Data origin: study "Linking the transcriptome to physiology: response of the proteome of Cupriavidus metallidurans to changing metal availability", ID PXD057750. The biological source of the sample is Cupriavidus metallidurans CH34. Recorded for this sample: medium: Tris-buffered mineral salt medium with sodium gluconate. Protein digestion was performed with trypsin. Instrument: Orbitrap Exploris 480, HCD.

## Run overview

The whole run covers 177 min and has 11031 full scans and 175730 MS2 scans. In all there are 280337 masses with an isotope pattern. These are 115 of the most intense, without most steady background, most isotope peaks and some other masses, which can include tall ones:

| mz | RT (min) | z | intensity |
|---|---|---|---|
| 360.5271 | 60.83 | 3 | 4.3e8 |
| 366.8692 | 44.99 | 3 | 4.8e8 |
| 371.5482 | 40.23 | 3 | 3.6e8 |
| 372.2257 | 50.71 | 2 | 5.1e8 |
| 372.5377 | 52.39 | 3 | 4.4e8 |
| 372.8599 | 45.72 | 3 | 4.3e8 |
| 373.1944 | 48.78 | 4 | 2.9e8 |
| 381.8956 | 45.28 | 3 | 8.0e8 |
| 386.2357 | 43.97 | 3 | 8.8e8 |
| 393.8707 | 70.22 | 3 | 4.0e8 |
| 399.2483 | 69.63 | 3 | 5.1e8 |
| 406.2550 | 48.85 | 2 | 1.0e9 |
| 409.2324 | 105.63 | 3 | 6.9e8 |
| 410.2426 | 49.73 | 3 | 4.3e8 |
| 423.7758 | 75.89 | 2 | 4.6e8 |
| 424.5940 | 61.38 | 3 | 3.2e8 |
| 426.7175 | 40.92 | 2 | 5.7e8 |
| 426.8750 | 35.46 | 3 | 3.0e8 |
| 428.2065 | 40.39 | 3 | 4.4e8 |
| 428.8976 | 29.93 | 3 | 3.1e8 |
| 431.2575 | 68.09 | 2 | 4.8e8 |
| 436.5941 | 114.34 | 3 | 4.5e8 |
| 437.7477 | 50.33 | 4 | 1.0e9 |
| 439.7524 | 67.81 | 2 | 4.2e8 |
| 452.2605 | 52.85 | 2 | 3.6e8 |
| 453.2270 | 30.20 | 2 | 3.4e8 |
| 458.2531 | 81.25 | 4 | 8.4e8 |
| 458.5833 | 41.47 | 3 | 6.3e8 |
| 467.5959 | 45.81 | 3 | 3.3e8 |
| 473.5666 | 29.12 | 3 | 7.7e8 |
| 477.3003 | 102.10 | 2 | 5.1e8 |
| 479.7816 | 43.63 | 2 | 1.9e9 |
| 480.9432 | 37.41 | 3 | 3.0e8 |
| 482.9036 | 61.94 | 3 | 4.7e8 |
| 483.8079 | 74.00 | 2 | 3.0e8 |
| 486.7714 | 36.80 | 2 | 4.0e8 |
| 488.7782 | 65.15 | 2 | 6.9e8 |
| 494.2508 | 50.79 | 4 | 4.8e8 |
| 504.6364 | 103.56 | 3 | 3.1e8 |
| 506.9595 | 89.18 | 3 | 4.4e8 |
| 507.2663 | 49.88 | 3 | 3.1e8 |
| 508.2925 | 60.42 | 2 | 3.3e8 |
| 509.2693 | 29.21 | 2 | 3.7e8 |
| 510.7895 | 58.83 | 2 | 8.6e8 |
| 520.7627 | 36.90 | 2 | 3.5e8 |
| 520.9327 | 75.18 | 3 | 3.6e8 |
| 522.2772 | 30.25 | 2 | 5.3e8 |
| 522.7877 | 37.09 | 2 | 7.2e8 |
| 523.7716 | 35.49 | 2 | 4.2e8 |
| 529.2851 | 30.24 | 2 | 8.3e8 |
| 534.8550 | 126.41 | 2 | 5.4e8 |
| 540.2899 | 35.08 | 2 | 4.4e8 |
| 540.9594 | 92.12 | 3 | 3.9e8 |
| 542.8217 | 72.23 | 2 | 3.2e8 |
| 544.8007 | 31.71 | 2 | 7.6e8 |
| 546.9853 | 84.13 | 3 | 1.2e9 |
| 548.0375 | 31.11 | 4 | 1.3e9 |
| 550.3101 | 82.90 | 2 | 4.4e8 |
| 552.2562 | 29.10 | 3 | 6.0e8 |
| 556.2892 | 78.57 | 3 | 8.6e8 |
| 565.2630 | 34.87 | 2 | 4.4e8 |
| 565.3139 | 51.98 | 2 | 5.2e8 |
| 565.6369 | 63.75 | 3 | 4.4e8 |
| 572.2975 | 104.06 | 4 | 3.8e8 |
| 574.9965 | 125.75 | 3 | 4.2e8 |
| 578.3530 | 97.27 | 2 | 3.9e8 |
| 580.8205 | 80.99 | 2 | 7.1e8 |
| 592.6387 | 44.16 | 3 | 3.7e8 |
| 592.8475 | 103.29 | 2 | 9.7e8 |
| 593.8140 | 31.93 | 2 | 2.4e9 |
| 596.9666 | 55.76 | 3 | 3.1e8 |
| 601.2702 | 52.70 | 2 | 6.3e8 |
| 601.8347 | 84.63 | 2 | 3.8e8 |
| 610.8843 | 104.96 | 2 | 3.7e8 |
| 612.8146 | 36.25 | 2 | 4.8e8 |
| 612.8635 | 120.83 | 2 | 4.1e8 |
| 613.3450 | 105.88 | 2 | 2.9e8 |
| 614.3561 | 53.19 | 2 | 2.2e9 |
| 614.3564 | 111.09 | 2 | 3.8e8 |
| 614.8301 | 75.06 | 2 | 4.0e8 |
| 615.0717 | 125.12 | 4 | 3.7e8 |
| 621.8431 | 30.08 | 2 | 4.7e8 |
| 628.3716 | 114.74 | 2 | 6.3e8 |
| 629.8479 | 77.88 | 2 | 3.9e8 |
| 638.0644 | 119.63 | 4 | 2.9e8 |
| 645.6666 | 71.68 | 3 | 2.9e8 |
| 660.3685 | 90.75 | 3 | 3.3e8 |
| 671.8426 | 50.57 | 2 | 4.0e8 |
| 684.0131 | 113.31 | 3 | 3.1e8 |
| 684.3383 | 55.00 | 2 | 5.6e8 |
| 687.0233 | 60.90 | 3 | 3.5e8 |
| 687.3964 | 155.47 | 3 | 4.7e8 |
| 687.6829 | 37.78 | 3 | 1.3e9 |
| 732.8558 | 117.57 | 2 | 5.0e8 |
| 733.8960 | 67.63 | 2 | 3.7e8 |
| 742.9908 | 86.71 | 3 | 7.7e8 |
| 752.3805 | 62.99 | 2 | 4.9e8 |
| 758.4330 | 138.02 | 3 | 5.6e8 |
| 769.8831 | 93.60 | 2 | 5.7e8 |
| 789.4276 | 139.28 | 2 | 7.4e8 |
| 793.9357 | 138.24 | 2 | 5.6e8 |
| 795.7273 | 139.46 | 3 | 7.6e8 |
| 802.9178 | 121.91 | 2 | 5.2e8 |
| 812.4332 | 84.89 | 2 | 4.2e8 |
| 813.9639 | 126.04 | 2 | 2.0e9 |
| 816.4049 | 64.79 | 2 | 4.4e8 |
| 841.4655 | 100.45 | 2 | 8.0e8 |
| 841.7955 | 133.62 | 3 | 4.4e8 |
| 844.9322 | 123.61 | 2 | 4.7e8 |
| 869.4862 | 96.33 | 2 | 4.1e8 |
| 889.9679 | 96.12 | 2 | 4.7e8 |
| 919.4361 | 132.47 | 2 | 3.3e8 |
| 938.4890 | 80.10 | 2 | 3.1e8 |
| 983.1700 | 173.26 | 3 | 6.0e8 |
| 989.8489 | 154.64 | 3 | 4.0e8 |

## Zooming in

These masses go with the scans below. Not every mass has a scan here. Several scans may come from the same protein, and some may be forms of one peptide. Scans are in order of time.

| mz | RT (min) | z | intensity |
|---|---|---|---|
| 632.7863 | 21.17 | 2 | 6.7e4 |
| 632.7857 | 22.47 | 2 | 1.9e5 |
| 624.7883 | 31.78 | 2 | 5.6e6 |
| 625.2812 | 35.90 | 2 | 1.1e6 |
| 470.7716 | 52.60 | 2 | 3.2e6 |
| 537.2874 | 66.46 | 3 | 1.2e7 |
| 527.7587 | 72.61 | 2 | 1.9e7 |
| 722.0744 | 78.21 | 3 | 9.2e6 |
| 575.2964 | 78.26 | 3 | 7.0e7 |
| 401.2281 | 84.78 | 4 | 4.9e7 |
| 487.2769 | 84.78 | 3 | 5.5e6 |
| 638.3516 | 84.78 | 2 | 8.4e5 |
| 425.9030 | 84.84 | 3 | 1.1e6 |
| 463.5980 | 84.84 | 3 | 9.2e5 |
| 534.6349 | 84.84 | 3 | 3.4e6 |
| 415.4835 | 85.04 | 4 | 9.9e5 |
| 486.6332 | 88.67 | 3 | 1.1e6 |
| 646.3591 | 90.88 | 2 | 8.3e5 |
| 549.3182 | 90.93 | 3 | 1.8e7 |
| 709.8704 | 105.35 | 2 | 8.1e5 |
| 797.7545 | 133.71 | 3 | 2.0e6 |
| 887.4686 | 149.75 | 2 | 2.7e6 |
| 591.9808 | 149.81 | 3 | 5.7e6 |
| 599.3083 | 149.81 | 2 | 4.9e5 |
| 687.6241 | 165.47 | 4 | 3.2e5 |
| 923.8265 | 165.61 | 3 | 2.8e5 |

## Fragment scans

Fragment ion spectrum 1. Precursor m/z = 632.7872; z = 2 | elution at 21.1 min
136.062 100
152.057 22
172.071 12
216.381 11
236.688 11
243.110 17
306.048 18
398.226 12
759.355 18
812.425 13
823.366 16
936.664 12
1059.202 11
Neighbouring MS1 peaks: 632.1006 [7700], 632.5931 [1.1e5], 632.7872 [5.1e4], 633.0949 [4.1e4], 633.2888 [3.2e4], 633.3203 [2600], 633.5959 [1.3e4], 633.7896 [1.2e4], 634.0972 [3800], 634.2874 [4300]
Best hit: GNAAQPAMEM(+15.99)TK
Assignment confidence: 0.45
Runners-up: GNAAQPAM(+15.99)EMTK 0.45
The site of the modification is ambiguous.
Protein: 5-methyltetrahydropteroyltriglutamate--homocysteine methyltransferase (metE, Q1LEK0)
Annotated peaks (top candidate): 823.366 y_7; 172.071 b_2; 243.110 b_3

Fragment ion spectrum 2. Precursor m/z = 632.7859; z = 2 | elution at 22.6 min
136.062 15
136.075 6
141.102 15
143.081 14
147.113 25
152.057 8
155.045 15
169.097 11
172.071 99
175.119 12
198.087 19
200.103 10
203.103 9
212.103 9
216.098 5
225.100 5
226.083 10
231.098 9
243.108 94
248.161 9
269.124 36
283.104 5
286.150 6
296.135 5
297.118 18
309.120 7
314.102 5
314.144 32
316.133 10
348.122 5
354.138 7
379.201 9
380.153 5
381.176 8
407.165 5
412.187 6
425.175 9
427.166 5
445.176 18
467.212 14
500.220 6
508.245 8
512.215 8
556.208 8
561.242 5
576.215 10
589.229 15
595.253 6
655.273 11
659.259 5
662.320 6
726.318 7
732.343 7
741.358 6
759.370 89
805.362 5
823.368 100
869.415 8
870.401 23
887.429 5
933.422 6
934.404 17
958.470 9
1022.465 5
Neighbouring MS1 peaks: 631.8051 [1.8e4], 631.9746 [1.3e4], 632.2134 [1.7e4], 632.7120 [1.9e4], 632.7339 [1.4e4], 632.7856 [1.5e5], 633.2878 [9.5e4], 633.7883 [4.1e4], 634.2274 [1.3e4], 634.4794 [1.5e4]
Best hit: GNAAQPAM(+15.99)EMTK
Assignment confidence: 0.98
Protein: 5-methyltetrahydropteroyltriglutamate--homocysteine methyltransferase (metE, Q1LEK0)
Annotated peaks: 147.113 y_1; 248.161 y_2; 379.201 y_3; 508.245 y_4; 655.273 y_5; 726.318 y_6; 823.368 y_7; 412.187 y_7++; 1022.465 y_9; 172.071 b_2; 243.108 b_3; 314.144 b_4; 662.320 y_6-CH4SO; 759.370 y_7-CH4SO; 805.362 y_7-H2O; 887.429 y_8-CH4SO; 933.422 y_8-H2O; 934.404 y_8-NH3; 467.212 y_8-H2O++; 958.470 y_9-CH4SO; 155.045 b_2-NH3; 225.100 b_3-H2O; 226.083 b_3-NH3; 296.135 b_4-H2O; 297.118 b_4-NH3; 425.175 b_5-NH3; 286.150 a_4; 141.102 internal PA-CO; 143.081 internal AA; 169.097 internal PA; 200.103 internal AQ; 316.133 internal PAM(+15.99); 348.122 internal AM(+15.99)E; 445.176 internal PAM(+15.99)E; 576.215 internal PAM(+15.99)EM

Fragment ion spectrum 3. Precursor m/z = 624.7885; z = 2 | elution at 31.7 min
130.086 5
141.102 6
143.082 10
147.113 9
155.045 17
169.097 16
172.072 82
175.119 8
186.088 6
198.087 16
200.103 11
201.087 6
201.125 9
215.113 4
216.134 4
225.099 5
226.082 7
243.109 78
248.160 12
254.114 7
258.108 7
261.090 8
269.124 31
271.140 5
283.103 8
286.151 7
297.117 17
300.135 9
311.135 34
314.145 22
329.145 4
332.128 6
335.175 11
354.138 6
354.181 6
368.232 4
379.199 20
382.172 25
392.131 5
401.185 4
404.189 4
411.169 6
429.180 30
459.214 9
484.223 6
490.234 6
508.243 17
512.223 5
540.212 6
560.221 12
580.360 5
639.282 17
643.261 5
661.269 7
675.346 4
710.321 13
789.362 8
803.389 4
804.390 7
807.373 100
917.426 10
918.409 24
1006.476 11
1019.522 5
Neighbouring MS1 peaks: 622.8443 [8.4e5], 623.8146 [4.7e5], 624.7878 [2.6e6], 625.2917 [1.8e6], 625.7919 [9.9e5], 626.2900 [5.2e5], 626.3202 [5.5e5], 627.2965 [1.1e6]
Against scan 2, this peptide measures about 15.99 Da lighter. Shared peaks include scan 2's b_2, b_3, b_4, y_1, y_2, y_3 and y_4. Shifted by that mass, divided by the ion's charge: scan 2's y_5 to 639.282, y_6 to 710.321, y_7 to 807.373, y_7++ to 404.189, y_9 to 1006.476.
Best hit: GNAAQPAMEMTK
Assignment confidence: 0.99
Protein: 5-methyltetrahydropteroyltriglutamate--homocysteine methyltransferase (metE, Q1LEK0)
Annotated peaks: 147.113 y_1; 248.160 y_2; 379.199 y_3; 508.243 y_4; 639.282 y_5; 710.321 y_6; 807.373 y_7; 404.189 y_7++; 1006.476 y_9; 172.072 b_2; 243.109 b_3; 314.145 b_4; 130.086 y_1-NH3; 490.234 y_4-H2O; 789.362 y_7-H2O; 917.426 y_8-H2O; 918.409 y_8-NH3; 459.214 y_8-H2O++; 155.045 b_2-NH3; 225.099 b_3-H2O; 226.082 b_3-NH3; 297.117 b_4-NH3; 215.113 a_3; 286.151 a_4; 141.102 internal PA-CO; 143.082 internal AA; 169.097 internal PA; 186.088 internal NA; 200.103 internal AQ; 261.090 internal ME; 271.140 internal AAQ; 300.135 internal PAM; 332.128 internal AME; 392.131 internal MEM; 429.180 internal PAME; 560.221 internal PAMEM; 661.269 internal PAMEMT

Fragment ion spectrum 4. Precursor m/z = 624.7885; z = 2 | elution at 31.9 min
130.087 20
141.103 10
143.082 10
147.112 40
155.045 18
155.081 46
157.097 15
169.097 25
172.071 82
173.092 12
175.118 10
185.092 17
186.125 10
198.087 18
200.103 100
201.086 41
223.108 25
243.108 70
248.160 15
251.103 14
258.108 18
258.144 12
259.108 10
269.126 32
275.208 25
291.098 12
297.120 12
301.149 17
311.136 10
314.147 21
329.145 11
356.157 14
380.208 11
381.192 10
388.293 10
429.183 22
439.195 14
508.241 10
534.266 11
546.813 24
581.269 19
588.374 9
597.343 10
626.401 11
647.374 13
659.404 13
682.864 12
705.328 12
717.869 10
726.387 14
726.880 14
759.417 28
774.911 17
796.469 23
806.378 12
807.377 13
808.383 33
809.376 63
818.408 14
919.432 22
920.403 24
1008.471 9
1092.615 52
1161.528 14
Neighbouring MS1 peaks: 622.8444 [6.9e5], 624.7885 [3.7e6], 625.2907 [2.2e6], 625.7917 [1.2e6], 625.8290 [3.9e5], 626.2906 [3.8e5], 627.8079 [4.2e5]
The same precursor as scan 3 and at about the same time. The peaks in common include that scan's b_2, b_3, b_4, y_1, y_2, y_4 and y_7.
Best hit: GNAAQPAMEMTK
Assignment confidence: 0.99
Protein: 5-methyltetrahydropteroyltriglutamate--homocysteine methyltransferase (metE, Q1LEK0)
Annotated peaks: 147.112 y_1; 248.160 y_2; 508.241 y_4; 807.377 y_7; 172.071 b_2; 243.108 b_3; 314.147 b_4; 130.087 y_1-NH3; 155.045 b_2-NH3; 297.120 b_4-NH3; 429.183 internal PAME

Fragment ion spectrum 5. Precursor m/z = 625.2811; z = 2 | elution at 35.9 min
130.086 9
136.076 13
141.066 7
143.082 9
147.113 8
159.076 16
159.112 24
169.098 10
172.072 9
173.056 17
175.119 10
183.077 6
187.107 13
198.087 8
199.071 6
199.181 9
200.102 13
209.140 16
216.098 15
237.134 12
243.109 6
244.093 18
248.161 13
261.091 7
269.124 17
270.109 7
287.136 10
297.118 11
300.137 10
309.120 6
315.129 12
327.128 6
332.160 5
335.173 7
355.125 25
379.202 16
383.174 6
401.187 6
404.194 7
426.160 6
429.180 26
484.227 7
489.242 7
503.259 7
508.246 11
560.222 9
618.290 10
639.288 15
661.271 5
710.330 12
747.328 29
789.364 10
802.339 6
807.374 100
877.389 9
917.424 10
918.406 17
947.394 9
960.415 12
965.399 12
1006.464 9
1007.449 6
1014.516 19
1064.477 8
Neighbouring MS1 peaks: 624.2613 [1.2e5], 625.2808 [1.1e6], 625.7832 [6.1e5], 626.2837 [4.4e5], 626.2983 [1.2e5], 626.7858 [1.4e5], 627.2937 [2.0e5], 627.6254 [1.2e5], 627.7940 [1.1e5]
Relative to scan 3, this peptide measures about 0.99 Da heavier. Shared peaks include that scan's y_2, y_3, y_4, y_5, y_6, y_7, y_7++ and y_9. Moved by the same mass: that scan's b_2 to 173.056, b_3 to 244.093, b_4 to 315.129.
Best hit: GN(+0.98)AAQPAMEMTK
Assignment confidence: 0.98
Protein: 5-methyltetrahydropteroyltriglutamate--homocysteine methyltransferase (metE, Q1LEK0)
Annotated peaks: 147.113 y_1; 248.161 y_2; 379.202 y_3; 508.246 y_4; 639.288 y_5; 710.330 y_6; 807.374 y_7; 404.194 y_7++; 1006.464 y_9; 173.056 b_2; 244.093 b_3; 315.129 b_4; 130.086 y_1-NH3; 789.364 y_7-H2O; 917.424 y_8-H2O; 918.406 y_8-NH3; 297.118 b_4-H2O; 426.160 b_5-NH3; 216.098 a_3; 287.136 a_4; 300.137 internal PAM; 429.180 internal PAME; 560.222 internal PAMEM; 661.271 internal PAMEMT

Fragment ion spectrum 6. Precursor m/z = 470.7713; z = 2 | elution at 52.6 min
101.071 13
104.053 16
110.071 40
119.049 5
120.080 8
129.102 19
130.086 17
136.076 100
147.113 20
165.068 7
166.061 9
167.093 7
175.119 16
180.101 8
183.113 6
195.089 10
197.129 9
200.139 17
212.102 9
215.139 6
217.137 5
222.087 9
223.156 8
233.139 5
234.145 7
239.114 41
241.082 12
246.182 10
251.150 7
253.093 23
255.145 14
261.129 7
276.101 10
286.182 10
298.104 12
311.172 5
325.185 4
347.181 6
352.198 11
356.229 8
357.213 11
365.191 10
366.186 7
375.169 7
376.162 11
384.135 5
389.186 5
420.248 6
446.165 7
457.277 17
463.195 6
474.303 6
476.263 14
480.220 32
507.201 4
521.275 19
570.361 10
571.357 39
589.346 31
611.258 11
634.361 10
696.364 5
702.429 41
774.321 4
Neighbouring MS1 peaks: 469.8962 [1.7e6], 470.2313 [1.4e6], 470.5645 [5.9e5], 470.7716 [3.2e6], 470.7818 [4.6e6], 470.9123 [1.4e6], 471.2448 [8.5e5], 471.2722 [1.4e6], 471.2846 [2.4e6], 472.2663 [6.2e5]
Best hit: THILGFPR
Assignment confidence: 0.99
Protein: 5-methyltetrahydropteroyltriglutamate--homocysteine methyltransferase (metE, Q1LEK0)
Annotated peaks: 175.119 y_1; 476.263 y_4; 589.346 y_5; 702.429 y_6; 420.248 y_7++; 239.114 b_2; 352.198 b_3; 255.145 y_2-NH3; 110.071 Imm-H; 120.080 Imm-F

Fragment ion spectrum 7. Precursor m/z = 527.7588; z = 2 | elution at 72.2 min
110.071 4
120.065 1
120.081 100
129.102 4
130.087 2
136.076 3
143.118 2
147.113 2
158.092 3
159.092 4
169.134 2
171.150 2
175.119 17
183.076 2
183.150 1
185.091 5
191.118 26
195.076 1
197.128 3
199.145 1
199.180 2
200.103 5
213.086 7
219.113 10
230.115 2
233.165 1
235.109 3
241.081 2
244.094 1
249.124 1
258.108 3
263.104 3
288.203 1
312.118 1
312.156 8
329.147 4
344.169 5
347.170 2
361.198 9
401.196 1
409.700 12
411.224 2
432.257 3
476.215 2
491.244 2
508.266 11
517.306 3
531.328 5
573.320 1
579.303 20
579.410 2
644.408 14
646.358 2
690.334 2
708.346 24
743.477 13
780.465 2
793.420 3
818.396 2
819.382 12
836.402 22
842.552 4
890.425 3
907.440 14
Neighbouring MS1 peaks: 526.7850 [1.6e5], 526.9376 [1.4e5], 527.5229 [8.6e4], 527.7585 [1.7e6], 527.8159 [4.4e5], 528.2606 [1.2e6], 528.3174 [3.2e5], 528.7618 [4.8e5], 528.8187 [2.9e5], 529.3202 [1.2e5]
Best hit: FAQEAFWR
Assignment confidence: 0.99
Protein: 5-methyltetrahydropteroyltriglutamate--homocysteine methyltransferase (metE, Q1LEK0)
Annotated peaks: 175.119 y_1; 361.198 y_2; 508.266 y_3; 579.303 y_4; 708.346 y_5; 836.402 y_6; 907.440 y_7; 219.113 b_2; 347.170 b_3; 476.215 b_4; 158.092 y_1-NH3; 344.169 y_2-NH3; 491.244 y_3-NH3; 690.334 y_5-H2O; 818.396 y_6-H2O; 819.382 y_6-NH3; 409.700 y_6-H2O++; 191.118 a_2; 200.103 internal AQ; 230.115 internal QE-CO; 258.108 internal QE; 329.147 internal AQE; 120.081 Imm-F; 159.092 Imm-W
Likely co-fragmented peptide: DPVVIVSAVR, charge 2, m/z 527.82; its peaks: 213.086 b_2; 312.156 b_3; 411.224 b_4; 432.257 y_4; 644.408 y_6; 743.477 y_7

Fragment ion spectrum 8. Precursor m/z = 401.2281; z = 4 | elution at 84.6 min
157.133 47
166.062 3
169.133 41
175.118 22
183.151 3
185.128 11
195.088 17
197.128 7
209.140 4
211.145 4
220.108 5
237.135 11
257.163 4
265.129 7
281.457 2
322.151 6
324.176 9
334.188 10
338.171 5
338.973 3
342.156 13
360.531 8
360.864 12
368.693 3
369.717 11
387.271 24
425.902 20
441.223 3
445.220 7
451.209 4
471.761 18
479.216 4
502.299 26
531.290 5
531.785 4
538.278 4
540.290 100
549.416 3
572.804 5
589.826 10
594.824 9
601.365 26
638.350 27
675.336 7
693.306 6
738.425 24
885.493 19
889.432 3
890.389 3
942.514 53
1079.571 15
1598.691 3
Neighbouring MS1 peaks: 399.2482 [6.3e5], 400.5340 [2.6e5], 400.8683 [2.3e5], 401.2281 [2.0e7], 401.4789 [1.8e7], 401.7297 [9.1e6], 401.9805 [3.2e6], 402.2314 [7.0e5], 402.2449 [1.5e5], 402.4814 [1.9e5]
Best hit: AAALPVHGFHVDLVR
Assignment confidence: 0.99
Protein: 5-methyltetrahydropteroyltriglutamate--homocysteine methyltransferase (metE, Q1LEK0)
Annotated peaks: 175.118 y_1; 387.271 y_3; 502.299 y_4; 601.365 y_5; 738.425 y_6; 369.717 y_6++; 885.493 y_7; 942.514 y_8; 471.761 y_8++; 1079.571 y_9; 540.290 y_9++; 360.531 y_9+++; 589.826 y_10++; 638.350 y_11++; 425.902 y_11+++; 257.163 y_2-NH3; 531.290 y_9-H2O++; 157.133 internal AL-CO; 169.133 internal PV-CO; 183.151 internal LP-CO; 185.128 internal AL; 195.088 internal HG; 197.128 internal PV; 209.140 internal VH-CO; 211.145 internal LP; 237.135 internal VH; 334.188 internal PVH; 342.156 internal HGF; 441.223 internal VHGF; 479.216 internal HGFH; 538.278 internal PVHGF; 675.336 internal PVHGFH

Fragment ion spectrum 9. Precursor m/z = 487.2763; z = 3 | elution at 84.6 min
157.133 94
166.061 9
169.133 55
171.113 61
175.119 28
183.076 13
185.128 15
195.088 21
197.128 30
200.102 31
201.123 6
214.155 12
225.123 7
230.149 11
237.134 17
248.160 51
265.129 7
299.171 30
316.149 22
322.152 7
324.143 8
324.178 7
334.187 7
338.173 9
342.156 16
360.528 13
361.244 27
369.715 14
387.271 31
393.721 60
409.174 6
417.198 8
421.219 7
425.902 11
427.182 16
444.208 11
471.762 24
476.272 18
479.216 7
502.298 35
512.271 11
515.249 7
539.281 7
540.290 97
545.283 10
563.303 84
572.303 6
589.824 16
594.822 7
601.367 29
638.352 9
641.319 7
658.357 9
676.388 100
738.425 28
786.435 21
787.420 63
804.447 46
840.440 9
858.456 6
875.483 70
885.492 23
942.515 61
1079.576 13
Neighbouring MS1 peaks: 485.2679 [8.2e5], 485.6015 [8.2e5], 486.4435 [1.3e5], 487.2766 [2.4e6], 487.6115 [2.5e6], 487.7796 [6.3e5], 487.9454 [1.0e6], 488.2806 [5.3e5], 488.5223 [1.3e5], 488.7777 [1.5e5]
Relative to scan 8, the neutral mass is about 142.08 Da lighter. The two peak together, so the shorter may have broken off the longer in the ion source. The peaks in common include scan 8's y_7, y_8, y_8++, y_9, y_9++, y_10++, y_11++ and y_11+++.
Best hit: ALPVHGFHVDLVR
Assignment confidence: 0.99
Protein: 5-methyltetrahydropteroyltriglutamate--homocysteine methyltransferase (metE, Q1LEK0)
Annotated peaks: 175.119 y_1; 387.271 y_3; 502.298 y_4; 601.367 y_5; 738.425 y_6; 369.715 y_6++; 885.492 y_7; 942.515 y_8; 471.762 y_8++; 1079.576 y_9; 540.290 y_9++; 589.824 y_10++; 638.352 y_11++; 425.902 y_11+++; 185.128 b_2; 157.133 a_2; 334.187 internal PVH; 342.156 internal HGF; 479.216 internal HGFH

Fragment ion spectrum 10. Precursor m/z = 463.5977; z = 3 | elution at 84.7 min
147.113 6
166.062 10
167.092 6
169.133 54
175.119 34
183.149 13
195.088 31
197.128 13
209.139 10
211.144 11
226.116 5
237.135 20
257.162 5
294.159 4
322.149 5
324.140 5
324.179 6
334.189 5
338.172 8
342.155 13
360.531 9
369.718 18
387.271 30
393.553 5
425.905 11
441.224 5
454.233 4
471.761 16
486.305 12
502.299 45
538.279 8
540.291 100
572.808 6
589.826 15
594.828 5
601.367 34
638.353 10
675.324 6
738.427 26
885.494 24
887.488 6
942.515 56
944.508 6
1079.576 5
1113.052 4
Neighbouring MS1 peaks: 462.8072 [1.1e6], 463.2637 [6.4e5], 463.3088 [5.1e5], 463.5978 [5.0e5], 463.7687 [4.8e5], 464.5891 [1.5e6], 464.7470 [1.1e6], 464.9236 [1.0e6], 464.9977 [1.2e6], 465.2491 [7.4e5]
Against scan 9, this peptide measures about 71.04 Da lighter. The peaks in common include scan 9's y_7, y_8, y_8++, y_9, y_9++, y_10++, y_11++ and y_11+++.
Best hit: LPVHGFHVDLVR
Assignment confidence: 0.99
Protein: 5-methyltetrahydropteroyltriglutamate--homocysteine methyltransferase (metE, Q1LEK0)
Annotated peaks: 175.119 y_1; 387.271 y_3; 502.299 y_4; 601.367 y_5; 738.427 y_6; 369.718 y_6++; 885.494 y_7; 942.515 y_8; 471.761 y_8++; 1079.576 y_9; 540.291 y_9++; 360.531 y_9+++; 589.826 y_10++; 393.553 y_10+++; 638.353 y_11++; 425.905 y_11+++; 211.144 b_2; 887.488 b_8; 257.162 y_2-NH3; 183.149 a_2; 167.092 internal HG-CO; 169.133 internal PV-CO; 195.088 internal HG; 197.128 internal PV; 209.139 internal VH-CO; 237.135 internal VH; 294.159 internal VHG; 334.189 internal PVH; 342.155 internal HGF; 441.224 internal VHGF; 538.279 internal PVHGF

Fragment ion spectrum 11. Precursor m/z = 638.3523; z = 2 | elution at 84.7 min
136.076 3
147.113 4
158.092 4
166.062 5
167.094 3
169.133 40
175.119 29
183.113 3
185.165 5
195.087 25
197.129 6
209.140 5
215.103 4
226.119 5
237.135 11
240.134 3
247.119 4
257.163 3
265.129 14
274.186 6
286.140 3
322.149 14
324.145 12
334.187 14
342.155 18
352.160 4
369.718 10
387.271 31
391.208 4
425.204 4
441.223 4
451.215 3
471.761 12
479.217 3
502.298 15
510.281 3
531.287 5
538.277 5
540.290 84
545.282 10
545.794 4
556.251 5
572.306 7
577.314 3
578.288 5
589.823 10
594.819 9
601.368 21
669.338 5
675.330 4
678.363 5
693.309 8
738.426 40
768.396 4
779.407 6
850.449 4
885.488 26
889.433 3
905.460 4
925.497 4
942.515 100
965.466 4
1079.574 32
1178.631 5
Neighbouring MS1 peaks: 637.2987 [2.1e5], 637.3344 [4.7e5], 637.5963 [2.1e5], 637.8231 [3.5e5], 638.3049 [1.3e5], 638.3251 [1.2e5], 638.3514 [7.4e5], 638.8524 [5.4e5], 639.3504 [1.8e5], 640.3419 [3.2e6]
Against scan 10, this peptide measures about 113.08 Da lighter. Recurring here: scan 10's y_6, y_6++, y_7, y_8, y_8++, y_9, y_9++ and y_10++.
Best hit: PVHGFHVDLVR
Assignment confidence: 0.99
Protein: 5-methyltetrahydropteroyltriglutamate--homocysteine methyltransferase (metE, Q1LEK0)
Annotated peaks: 175.119 y_1; 274.186 y_2; 387.271 y_3; 502.298 y_4; 601.368 y_5; 738.426 y_6; 369.718 y_6++; 885.488 y_7; 942.515 y_8; 471.761 y_8++; 1079.574 y_9; 540.290 y_9++; 1178.631 y_10; 589.823 y_10++; 197.129 b_2; 334.187 b_3; 391.208 b_4; 538.277 b_5; 675.330 b_6; 889.433 b_8; 158.092 y_1-NH3; 257.163 y_2-NH3; 531.287 y_9-H2O++; 169.133 a_2; 510.281 a_5; 167.094 internal HG-CO; 195.087 internal HG; 209.140 internal VH-CO; 215.103 internal VD; 237.135 internal VH; 342.155 internal HGF; 352.160 internal HVD; 441.223 internal VHGF; 479.217 internal HGFH

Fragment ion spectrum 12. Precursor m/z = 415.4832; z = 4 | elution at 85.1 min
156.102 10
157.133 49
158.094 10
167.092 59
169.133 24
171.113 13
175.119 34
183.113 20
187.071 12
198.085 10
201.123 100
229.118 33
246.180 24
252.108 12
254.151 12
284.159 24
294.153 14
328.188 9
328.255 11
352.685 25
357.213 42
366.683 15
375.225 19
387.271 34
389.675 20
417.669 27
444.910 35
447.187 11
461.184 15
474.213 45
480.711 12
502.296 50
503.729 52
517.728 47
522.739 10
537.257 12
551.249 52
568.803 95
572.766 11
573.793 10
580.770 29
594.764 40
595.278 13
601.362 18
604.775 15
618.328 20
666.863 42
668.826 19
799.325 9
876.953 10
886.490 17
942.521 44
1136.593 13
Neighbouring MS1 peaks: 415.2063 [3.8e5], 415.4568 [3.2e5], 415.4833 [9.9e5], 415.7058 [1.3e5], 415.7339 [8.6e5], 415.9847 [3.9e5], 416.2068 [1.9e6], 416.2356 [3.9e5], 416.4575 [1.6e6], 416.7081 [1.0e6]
Against scan 8, this peptide measures about 57.02 Da heavier. Recurring here: that scan's y_1, y_3, y_4, y_5 and y_8. Moved by the same mass, divided by the ion's charge: that scan's y_9 to 1136.593, y_9++ to 568.803, y_10++ to 618.328, y_11++ to 666.863, y_11+++ to 444.910.
Best hit: AAALPVH(+57.02)GFHVDLVR
Assignment confidence: 0.60
Runners-up: AAALPVHGFH(+57.02)VDLVR 0.10
The site of the modification is ambiguous.
Protein: 5-methyltetrahydropteroyltriglutamate--homocysteine methyltransferase (metE, Q1LEK0), if the peptide is right
Annotated peaks (top candidate): 175.119 y_1; 387.271 y_3; 502.296 y_4; 601.362 y_5; 942.521 y_8; 1136.593 y_9; 568.803 y_9++; 618.328 y_10++; 666.863 y_11++; 444.910 y_11+++; 158.094 y_1-NH3; 328.188 internal VDL

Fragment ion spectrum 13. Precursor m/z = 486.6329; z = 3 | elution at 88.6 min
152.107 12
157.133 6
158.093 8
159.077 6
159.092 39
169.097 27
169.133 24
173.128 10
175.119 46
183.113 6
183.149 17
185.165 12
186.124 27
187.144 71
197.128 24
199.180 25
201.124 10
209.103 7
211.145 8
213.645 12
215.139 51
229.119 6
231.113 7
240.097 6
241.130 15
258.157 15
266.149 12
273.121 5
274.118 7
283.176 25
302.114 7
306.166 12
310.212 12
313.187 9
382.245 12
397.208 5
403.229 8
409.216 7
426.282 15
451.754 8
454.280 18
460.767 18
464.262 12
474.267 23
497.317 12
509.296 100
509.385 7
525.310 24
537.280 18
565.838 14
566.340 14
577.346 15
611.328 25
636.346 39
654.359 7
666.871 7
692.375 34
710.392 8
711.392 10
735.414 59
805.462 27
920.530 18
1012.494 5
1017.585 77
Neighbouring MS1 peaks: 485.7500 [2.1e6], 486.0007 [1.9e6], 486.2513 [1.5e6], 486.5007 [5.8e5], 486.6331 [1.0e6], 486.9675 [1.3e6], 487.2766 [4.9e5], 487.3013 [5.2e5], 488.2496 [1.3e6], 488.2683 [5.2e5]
Best hit: LTLLPK(+57.02)VVQAYR
Assignment confidence: 0.90
Protein: 5-methyltetrahydropteroyltriglutamate--homocysteine methyltransferase (metE, Q1LEK0)
Annotated peaks: 175.119 y_1; 409.216 y_3; 537.280 y_4; 636.346 y_5; 735.414 y_6; 920.530 y_7; 460.767 y_7++; 1017.585 y_8; 509.296 y_8++; 565.838 y_9++; 215.139 b_2; 158.093 y_1-NH3; 197.128 b_2-H2O; 310.212 b_3-H2O; 187.144 a_2; 183.149 internal LP-CO; 211.145 internal LP; 283.176 internal PK(+57.02); 382.245 internal PK(+57.02)V; 566.340 y_9++ 13C

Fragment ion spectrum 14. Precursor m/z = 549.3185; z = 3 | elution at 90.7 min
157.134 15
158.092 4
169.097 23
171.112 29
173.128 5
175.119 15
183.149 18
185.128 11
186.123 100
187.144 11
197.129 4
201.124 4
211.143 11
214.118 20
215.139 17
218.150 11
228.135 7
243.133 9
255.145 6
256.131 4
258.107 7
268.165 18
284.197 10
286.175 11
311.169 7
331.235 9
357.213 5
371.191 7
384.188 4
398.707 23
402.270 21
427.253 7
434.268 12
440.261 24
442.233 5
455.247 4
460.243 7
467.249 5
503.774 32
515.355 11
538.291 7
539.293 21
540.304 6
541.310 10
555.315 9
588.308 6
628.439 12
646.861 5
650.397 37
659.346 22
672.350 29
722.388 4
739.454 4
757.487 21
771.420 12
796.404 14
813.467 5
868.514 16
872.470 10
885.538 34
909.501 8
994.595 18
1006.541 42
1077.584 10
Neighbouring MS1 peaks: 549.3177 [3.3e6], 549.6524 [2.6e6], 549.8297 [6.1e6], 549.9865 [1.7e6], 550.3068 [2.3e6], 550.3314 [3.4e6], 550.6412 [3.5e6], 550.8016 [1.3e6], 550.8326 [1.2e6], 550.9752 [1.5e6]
Best hit: AVLATLAPLHAQLGDR
Assignment confidence: 0.99
Protein: 5-methyltetrahydropteroyltriglutamate--homocysteine methyltransferase (metE, Q1LEK0)
Annotated peaks: 175.119 y_1; 588.308 y_5; 659.346 y_6; 796.404 y_7; 398.707 y_7++; 455.247 y_8++; 1006.541 y_9; 503.774 y_9++; 1077.584 y_10; 539.293 y_10++; 171.112 b_2; 284.197 b_3; 650.397 b_13++; 158.092 y_1-NH3; 268.165 internal LAT-H2O; 286.175 internal LAT; 357.213 internal ATLA
Likely co-fragmented peptide: NVQELIALAK, charge 2, m/z 549.83; its peaks: 214.118 b_2; 218.150 y_2; 331.235 y_3; 402.270 y_4; 515.355 y_5; 628.439 y_6; 885.538 y_8

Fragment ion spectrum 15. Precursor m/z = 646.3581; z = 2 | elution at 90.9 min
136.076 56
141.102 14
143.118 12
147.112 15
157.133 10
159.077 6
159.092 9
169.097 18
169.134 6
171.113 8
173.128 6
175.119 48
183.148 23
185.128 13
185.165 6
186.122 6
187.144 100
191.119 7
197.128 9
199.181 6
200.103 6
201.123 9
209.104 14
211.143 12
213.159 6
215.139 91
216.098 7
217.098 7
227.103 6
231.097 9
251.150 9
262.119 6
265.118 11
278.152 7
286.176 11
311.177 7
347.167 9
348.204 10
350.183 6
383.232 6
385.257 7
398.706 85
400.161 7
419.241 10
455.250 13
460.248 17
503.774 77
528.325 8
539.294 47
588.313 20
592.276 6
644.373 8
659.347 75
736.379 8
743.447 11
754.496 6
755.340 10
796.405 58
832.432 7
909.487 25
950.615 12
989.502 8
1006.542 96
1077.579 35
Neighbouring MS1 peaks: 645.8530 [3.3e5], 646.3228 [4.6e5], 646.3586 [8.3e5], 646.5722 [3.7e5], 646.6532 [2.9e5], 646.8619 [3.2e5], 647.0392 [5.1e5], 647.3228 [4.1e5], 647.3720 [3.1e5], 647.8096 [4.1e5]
Relative to scan 14, this peptide measures about 354.23 Da lighter. The peaks in common include that scan's y_6, y_7, y_7++, y_8++, y_9, y_9++, y_10 and y_10++.
Best hit: TLAPLHAQLGDR
Assignment confidence: 0.99
Protein: 5-methyltetrahydropteroyltriglutamate--homocysteine methyltransferase (metE, Q1LEK0)
Annotated peaks: 175.119 y_1; 347.167 y_3; 460.248 y_4; 588.313 y_5; 659.347 y_6; 796.405 y_7; 398.706 y_7++; 909.487 y_8; 455.250 y_8++; 1006.542 y_9; 503.774 y_9++; 1077.579 y_10; 539.294 y_10++; 215.139 b_2; 286.176 b_3; 383.232 b_4; 197.128 b_2-H2O; 187.144 a_2; 141.102 internal AP-CO; 143.118 internal LG-CO; 157.133 internal LA-CO; 169.097 internal AP; 171.113 internal LG; 183.148 internal PL-CO; 185.128 internal LA; 200.103 internal AQ; 209.104 internal HA; 211.143 internal PL; 251.150 internal LH; 348.204 internal PLH; 419.241 internal APLH

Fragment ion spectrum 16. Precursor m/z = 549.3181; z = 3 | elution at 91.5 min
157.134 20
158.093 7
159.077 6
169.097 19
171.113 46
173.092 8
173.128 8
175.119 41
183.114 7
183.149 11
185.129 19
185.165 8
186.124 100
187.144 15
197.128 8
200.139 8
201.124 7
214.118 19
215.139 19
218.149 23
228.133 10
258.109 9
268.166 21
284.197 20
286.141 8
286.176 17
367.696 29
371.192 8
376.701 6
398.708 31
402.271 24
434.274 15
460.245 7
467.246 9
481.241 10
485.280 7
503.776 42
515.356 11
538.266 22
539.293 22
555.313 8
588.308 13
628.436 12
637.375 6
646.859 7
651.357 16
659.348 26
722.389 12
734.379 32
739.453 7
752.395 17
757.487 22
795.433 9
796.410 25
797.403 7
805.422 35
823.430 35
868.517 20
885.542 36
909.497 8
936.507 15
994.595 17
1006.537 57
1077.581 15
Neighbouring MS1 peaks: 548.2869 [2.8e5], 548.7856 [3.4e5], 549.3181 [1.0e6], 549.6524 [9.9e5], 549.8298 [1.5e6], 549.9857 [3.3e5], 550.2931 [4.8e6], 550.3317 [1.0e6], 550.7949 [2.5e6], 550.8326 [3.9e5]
Same precursor as scan 14. Shared peaks include that scan's y_5, y_6, y_7, y_7++, y_9, y_9++, y_10 and y_10++.
Best hit: AVLATLAPLHAQLGDR
Assignment confidence: 0.99
Protein: 5-methyltetrahydropteroyltriglutamate--homocysteine methyltransferase (metE, Q1LEK0)
Annotated peaks: 175.119 y_1; 588.308 y_5; 659.348 y_6; 796.410 y_7; 398.708 y_7++; 909.497 y_8; 1006.537 y_9; 503.776 y_9++; 1077.581 y_10; 539.293 y_10++; 171.113 b_2; 284.197 b_3; 158.093 y_1-NH3; 268.166 internal LAT-H2O; 286.141 internal LGD; 286.176 internal LAT
Likely co-fragmented peptide: NVQELIALAK, charge 2, m/z 549.83; its peaks: 214.118 b_2; 218.149 y_2; 402.271 y_4; 515.356 y_5; 628.436 y_6; 757.487 y_7; 885.542 y_8

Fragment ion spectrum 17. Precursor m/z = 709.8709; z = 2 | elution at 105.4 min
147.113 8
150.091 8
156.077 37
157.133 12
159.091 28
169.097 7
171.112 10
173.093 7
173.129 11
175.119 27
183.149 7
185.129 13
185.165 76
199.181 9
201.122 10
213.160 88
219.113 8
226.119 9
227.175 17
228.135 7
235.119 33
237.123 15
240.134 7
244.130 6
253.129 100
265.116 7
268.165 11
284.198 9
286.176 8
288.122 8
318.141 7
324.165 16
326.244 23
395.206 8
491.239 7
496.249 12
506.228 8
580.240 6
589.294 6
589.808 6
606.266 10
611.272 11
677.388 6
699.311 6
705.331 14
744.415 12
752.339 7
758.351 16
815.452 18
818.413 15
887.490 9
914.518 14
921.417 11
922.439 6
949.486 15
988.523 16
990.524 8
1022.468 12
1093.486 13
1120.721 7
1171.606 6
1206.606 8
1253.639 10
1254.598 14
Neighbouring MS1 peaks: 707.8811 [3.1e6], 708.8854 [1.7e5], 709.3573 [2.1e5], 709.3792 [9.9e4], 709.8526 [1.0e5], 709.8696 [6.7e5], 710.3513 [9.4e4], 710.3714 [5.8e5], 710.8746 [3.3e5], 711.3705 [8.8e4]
Best hit: VLLATYFDTAAPH
Assignment confidence: 0.99
Protein: 5-methyltetrahydropteroyltriglutamate--homocysteine methyltransferase (metE, Q1LEK0)
Annotated peaks: 156.077 y_1; 253.129 y_2; 324.165 y_3; 395.206 y_4; 496.249 y_5; 611.272 y_6; 758.351 y_7; 921.417 y_8; 1022.468 y_9; 1093.486 y_10; 213.160 b_2; 326.244 b_3; 235.119 y_2-H2O; 185.165 a_2; 157.133 internal LA-CO; 169.097 internal AP; 173.093 internal AT; 185.129 internal LA; 199.181 internal LL-CO; 226.119 internal TAA-H2O; 227.175 internal LL; 237.123 internal TY-CO; 240.134 internal AAP; 244.130 internal TAA; 265.116 internal TY; 268.165 internal LAT-H2O; 286.176 internal LAT

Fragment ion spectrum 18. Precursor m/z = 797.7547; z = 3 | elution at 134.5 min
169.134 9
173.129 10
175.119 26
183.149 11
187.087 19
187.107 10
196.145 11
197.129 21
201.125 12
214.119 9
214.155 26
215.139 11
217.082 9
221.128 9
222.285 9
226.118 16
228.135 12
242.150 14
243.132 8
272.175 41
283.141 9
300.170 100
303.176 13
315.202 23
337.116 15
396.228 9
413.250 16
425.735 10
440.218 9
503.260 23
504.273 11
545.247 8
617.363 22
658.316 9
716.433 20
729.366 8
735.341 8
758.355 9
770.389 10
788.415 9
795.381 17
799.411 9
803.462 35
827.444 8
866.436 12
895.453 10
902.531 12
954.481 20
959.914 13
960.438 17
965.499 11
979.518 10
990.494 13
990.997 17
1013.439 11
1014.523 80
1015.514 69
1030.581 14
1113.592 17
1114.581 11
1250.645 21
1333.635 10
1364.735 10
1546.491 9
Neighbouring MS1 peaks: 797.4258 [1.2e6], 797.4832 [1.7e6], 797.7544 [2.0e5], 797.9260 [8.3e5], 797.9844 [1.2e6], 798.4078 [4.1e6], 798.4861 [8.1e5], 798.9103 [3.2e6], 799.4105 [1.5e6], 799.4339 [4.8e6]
Best hit: LWIAPSC(+57.02)SLLHVPVSLDAEQR
Assignment confidence: 0.90
Protein: 5-methyltetrahydropteroyltriglutamate--homocysteine methyltransferase (metE, Q1LEK0)
Annotated peaks: 175.119 y_1; 303.176 y_2; 503.260 y_4; 1014.523 y_9; 1113.592 y_10; 1250.645 y_11; 954.481 y_17++; 300.170 b_2; 413.250 b_3; 272.175 a_2
Likely co-fragmented peptide: QIVFSSFDMHLHTDYDPQGAVSVLELSR, charge 4, m/z 798.64; its peaks: 242.150 b_2; 504.273 y_4; 617.363 y_5; 716.433 y_6; 803.462 y_7; 902.531 y_8; 1030.581 y_10

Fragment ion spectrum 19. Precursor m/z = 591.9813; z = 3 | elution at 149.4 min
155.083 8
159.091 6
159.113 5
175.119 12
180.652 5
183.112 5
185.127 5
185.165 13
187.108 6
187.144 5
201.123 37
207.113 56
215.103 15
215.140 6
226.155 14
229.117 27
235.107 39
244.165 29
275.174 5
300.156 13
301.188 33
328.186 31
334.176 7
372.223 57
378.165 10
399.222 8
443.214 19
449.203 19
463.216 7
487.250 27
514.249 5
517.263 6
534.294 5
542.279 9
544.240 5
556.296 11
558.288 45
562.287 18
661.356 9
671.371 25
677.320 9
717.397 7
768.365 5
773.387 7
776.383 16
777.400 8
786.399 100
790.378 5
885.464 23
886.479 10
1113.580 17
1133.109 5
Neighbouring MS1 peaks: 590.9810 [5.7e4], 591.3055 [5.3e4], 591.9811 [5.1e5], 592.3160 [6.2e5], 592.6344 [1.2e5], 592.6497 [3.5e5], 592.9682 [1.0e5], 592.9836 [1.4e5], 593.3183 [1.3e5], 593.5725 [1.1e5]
Best hit: AYVDLVDLVDLADAGPK
Assignment confidence: 0.99
Protein: 5-methyltetrahydropteroyltriglutamate--homocysteine methyltransferase (metE, Q1LEK0)
Annotated peaks: 244.165 y_2; 301.188 y_3; 372.223 y_4; 487.250 y_5; 558.288 y_6; 671.371 y_7; 786.399 y_8; 885.464 y_9; 1113.580 y_11; 235.107 b_2; 334.176 b_3; 449.203 b_4; 562.287 b_5; 661.356 b_6; 776.383 b_7; 226.155 y_2-H2O; 207.113 a_2; 534.294 a_5; 155.083 internal GP; 185.127 internal LA; 187.108 internal VD-CO; 201.123 internal DL-CO; 215.103 internal VD; 229.117 internal DL; 300.156 internal DLA; 328.186 internal VDL; 378.165 internal YVD; 399.222 internal VDLA; 443.214 internal DLVD

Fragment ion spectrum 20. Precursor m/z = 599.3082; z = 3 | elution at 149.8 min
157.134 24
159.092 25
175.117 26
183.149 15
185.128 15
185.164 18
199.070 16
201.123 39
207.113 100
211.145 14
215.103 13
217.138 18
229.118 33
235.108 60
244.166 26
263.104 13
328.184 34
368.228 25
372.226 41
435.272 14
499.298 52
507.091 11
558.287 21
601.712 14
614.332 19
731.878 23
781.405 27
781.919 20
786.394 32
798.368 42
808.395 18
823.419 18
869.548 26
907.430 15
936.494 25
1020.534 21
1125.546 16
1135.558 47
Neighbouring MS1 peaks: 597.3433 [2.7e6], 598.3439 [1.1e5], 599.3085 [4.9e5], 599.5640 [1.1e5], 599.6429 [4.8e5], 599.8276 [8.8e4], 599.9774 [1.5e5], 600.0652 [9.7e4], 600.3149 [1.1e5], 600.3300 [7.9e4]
Compared with scan 19, this peptide measures about 21.98 Da heavier. Recurring here: that scan's b_2, y_2, y_4 and y_6. Moved by the same mass: scan 19's y_8 to 808.395, y_11 to 1135.558.
Best hit: AYVDLVDLVDLADAGPK with a sodium ion in place of a proton (+21.982 Da); the site is not settled
Assignment confidence: 0.90
Protein: 5-methyltetrahydropteroyltriglutamate--homocysteine methyltransferase (metE, Q1LEK0)
Annotated peaks: 244.166 y_2; 372.226 y_4; 558.287 y_6; 808.395 y_8; 1020.534 y_10; 1135.558 y_11; 731.878 y_14++; 781.405 y_15++; 235.108 b_2; 1125.546 b_10; 207.113 a_2; 328.184 internal VDL

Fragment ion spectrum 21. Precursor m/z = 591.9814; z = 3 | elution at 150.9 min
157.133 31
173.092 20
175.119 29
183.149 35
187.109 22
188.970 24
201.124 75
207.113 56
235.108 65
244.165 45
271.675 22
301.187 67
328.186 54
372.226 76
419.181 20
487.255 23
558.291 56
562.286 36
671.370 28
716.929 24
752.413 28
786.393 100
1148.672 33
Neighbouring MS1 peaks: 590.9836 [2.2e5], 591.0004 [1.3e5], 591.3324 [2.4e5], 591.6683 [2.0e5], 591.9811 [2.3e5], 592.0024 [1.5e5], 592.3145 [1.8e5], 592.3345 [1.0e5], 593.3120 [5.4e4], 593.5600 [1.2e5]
Same precursor as scan 19. The peaks in common include scan 19's b_5, y_2, y_3, y_4, y_5, y_6, y_7 and y_8.
Best hit: AYVDLVDLVDLADAGPK
Assignment confidence: 0.99
Protein: 5-methyltetrahydropteroyltriglutamate--homocysteine methyltransferase (metE, Q1LEK0)
Annotated peaks: 244.165 y_2; 301.187 y_3; 372.226 y_4; 487.255 y_5; 558.291 y_6; 671.370 y_7; 786.393 y_8; 235.108 b_2; 562.286 b_5; 207.113 a_2; 328.186 internal VDL

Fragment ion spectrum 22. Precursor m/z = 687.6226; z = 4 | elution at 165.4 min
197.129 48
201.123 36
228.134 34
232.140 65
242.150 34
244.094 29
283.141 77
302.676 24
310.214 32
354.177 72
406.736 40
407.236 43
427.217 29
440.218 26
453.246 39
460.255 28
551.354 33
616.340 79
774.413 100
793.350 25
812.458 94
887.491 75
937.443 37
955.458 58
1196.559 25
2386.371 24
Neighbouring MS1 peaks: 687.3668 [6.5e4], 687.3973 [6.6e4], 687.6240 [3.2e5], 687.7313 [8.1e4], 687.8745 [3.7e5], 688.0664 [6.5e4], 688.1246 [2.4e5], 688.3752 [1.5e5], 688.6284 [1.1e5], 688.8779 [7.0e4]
Best hit: APEQLETWLQVLPANAVLSAGVIDGR
Assignment confidence: 0.60
Protein: 5-methyltetrahydropteroyltriglutamate--homocysteine methyltransferase (metE, Q1LEK0), if the peptide is right
Annotated peaks: 232.140 y_2; 460.255 y_4; 616.340 y_6; 774.413 y_8; 887.491 y_9; 955.458 b_8; 937.443 b_8-H2O; 228.134 internal AGV; 283.141 internal PAN; 310.214 internal VLP; 354.177 internal PANA; 453.246 internal PANAV

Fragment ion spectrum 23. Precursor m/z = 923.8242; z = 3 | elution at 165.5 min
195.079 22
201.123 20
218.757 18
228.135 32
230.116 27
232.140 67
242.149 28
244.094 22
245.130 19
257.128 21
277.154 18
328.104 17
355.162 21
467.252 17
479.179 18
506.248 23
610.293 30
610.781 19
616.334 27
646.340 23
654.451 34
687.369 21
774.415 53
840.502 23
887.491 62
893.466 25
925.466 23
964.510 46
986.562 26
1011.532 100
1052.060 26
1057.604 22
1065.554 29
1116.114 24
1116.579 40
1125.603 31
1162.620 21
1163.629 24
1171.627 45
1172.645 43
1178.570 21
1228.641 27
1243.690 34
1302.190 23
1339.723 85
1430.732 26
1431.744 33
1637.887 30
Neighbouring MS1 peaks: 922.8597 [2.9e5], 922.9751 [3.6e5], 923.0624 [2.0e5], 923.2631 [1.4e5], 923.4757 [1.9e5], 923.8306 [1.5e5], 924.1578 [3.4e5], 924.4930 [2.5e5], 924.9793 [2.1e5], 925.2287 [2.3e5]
Best hit: APEQLETWLQVLPANAVLSAGVIDGR, carrying a sodium ion in place of a proton (+21.982 Da) at an undetermined site
Assignment confidence: 0.40
Protein: 5-methyltetrahydropteroyltriglutamate--homocysteine methyltransferase (metE, Q1LEK0), if the peptide is right
Annotated peaks: 232.140 y_2; 616.334 y_6; 687.369 y_7; 774.415 y_8; 887.491 y_9; 986.562 y_10; 1057.604 y_11; 1171.627 y_12; 1339.723 y_14; 1116.114 y_21++; 1172.645 y_22++; 1430.732 b_12; 1163.629 y_22-H2O++; 228.135 internal AGV; 355.162 internal PEQ; 1431.744 b_12 13C

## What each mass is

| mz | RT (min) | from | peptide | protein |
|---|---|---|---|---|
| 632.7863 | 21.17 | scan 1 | GNAAQPAMEM(+15.99)TK (site uncertain) | metE |
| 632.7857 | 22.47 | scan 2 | GNAAQPAM(+15.99)EMTK | metE |
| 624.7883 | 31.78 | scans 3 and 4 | GNAAQPAMEMTK | metE |
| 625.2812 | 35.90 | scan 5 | GN(+0.98)AAQPAMEMTK | metE |
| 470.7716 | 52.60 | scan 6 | THILGFPR | metE |
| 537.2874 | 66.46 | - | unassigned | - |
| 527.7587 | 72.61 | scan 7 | FAQEAFWR | metE |
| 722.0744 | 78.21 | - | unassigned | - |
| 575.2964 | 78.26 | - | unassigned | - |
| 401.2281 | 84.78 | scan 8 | AAALPVHGFHVDLVR | metE |
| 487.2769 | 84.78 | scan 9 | ALPVHGFHVDLVR | metE |
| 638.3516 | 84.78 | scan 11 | PVHGFHVDLVR | metE |
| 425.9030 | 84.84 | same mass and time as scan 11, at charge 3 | PVHGFHVDLVR | metE |
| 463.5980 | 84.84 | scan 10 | LPVHGFHVDLVR | metE |
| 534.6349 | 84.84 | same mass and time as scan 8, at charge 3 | AAALPVHGFHVDLVR | metE |
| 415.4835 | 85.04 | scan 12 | AAALPVH(+57.02)GFHVDLVR (uncertain) | metE, if the peptide is right |
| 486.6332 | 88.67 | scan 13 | LTLLPK(+57.02)VVQAYR | metE |
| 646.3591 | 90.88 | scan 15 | TLAPLHAQLGDR | metE |
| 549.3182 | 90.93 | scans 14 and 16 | AVLATLAPLHAQLGDR | metE |
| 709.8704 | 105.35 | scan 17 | VLLATYFDTAAPH | metE |
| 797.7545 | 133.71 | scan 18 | LWIAPSC(+57.02)SLLHVPVSLDAEQR | metE |
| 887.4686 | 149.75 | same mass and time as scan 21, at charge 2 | AYVDLVDLVDLADAGPK | metE |
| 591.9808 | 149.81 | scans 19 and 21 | AYVDLVDLVDLADAGPK | metE |
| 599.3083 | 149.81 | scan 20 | AYVDLVDLVDLADAGPK + a sodium ion in place of a proton (+21.982 Da) (site open) | metE |
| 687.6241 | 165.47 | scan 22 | APEQLETWLQVLPANAVLSAGVIDGR (uncertain) | metE, if the peptide is right |
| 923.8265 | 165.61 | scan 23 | APEQLETWLQVLPANAVLSAGVIDGR, carrying a sodium ion in place of a proton (+21.982 Da) at an undetermined site (only a guess) | metE, if the peptide is right |

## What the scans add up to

- Scans 1, 2, 3, 4, 5, 6, 7, 8, 9, 10, 11, 13, 14, 15, 16, 17, 18, 19, 20 and 21: 13 peptides of 5-methyltetrahydropteroyltriglutamate--homocysteine methyltransferase (metE, Q1LEK0). These scans cover residues 4-11, 20-27, 101-112, 176-187, 223-252, 256-270 and 305-341 of its 803 residues. Scans 12, 22 and 23 may belong here too.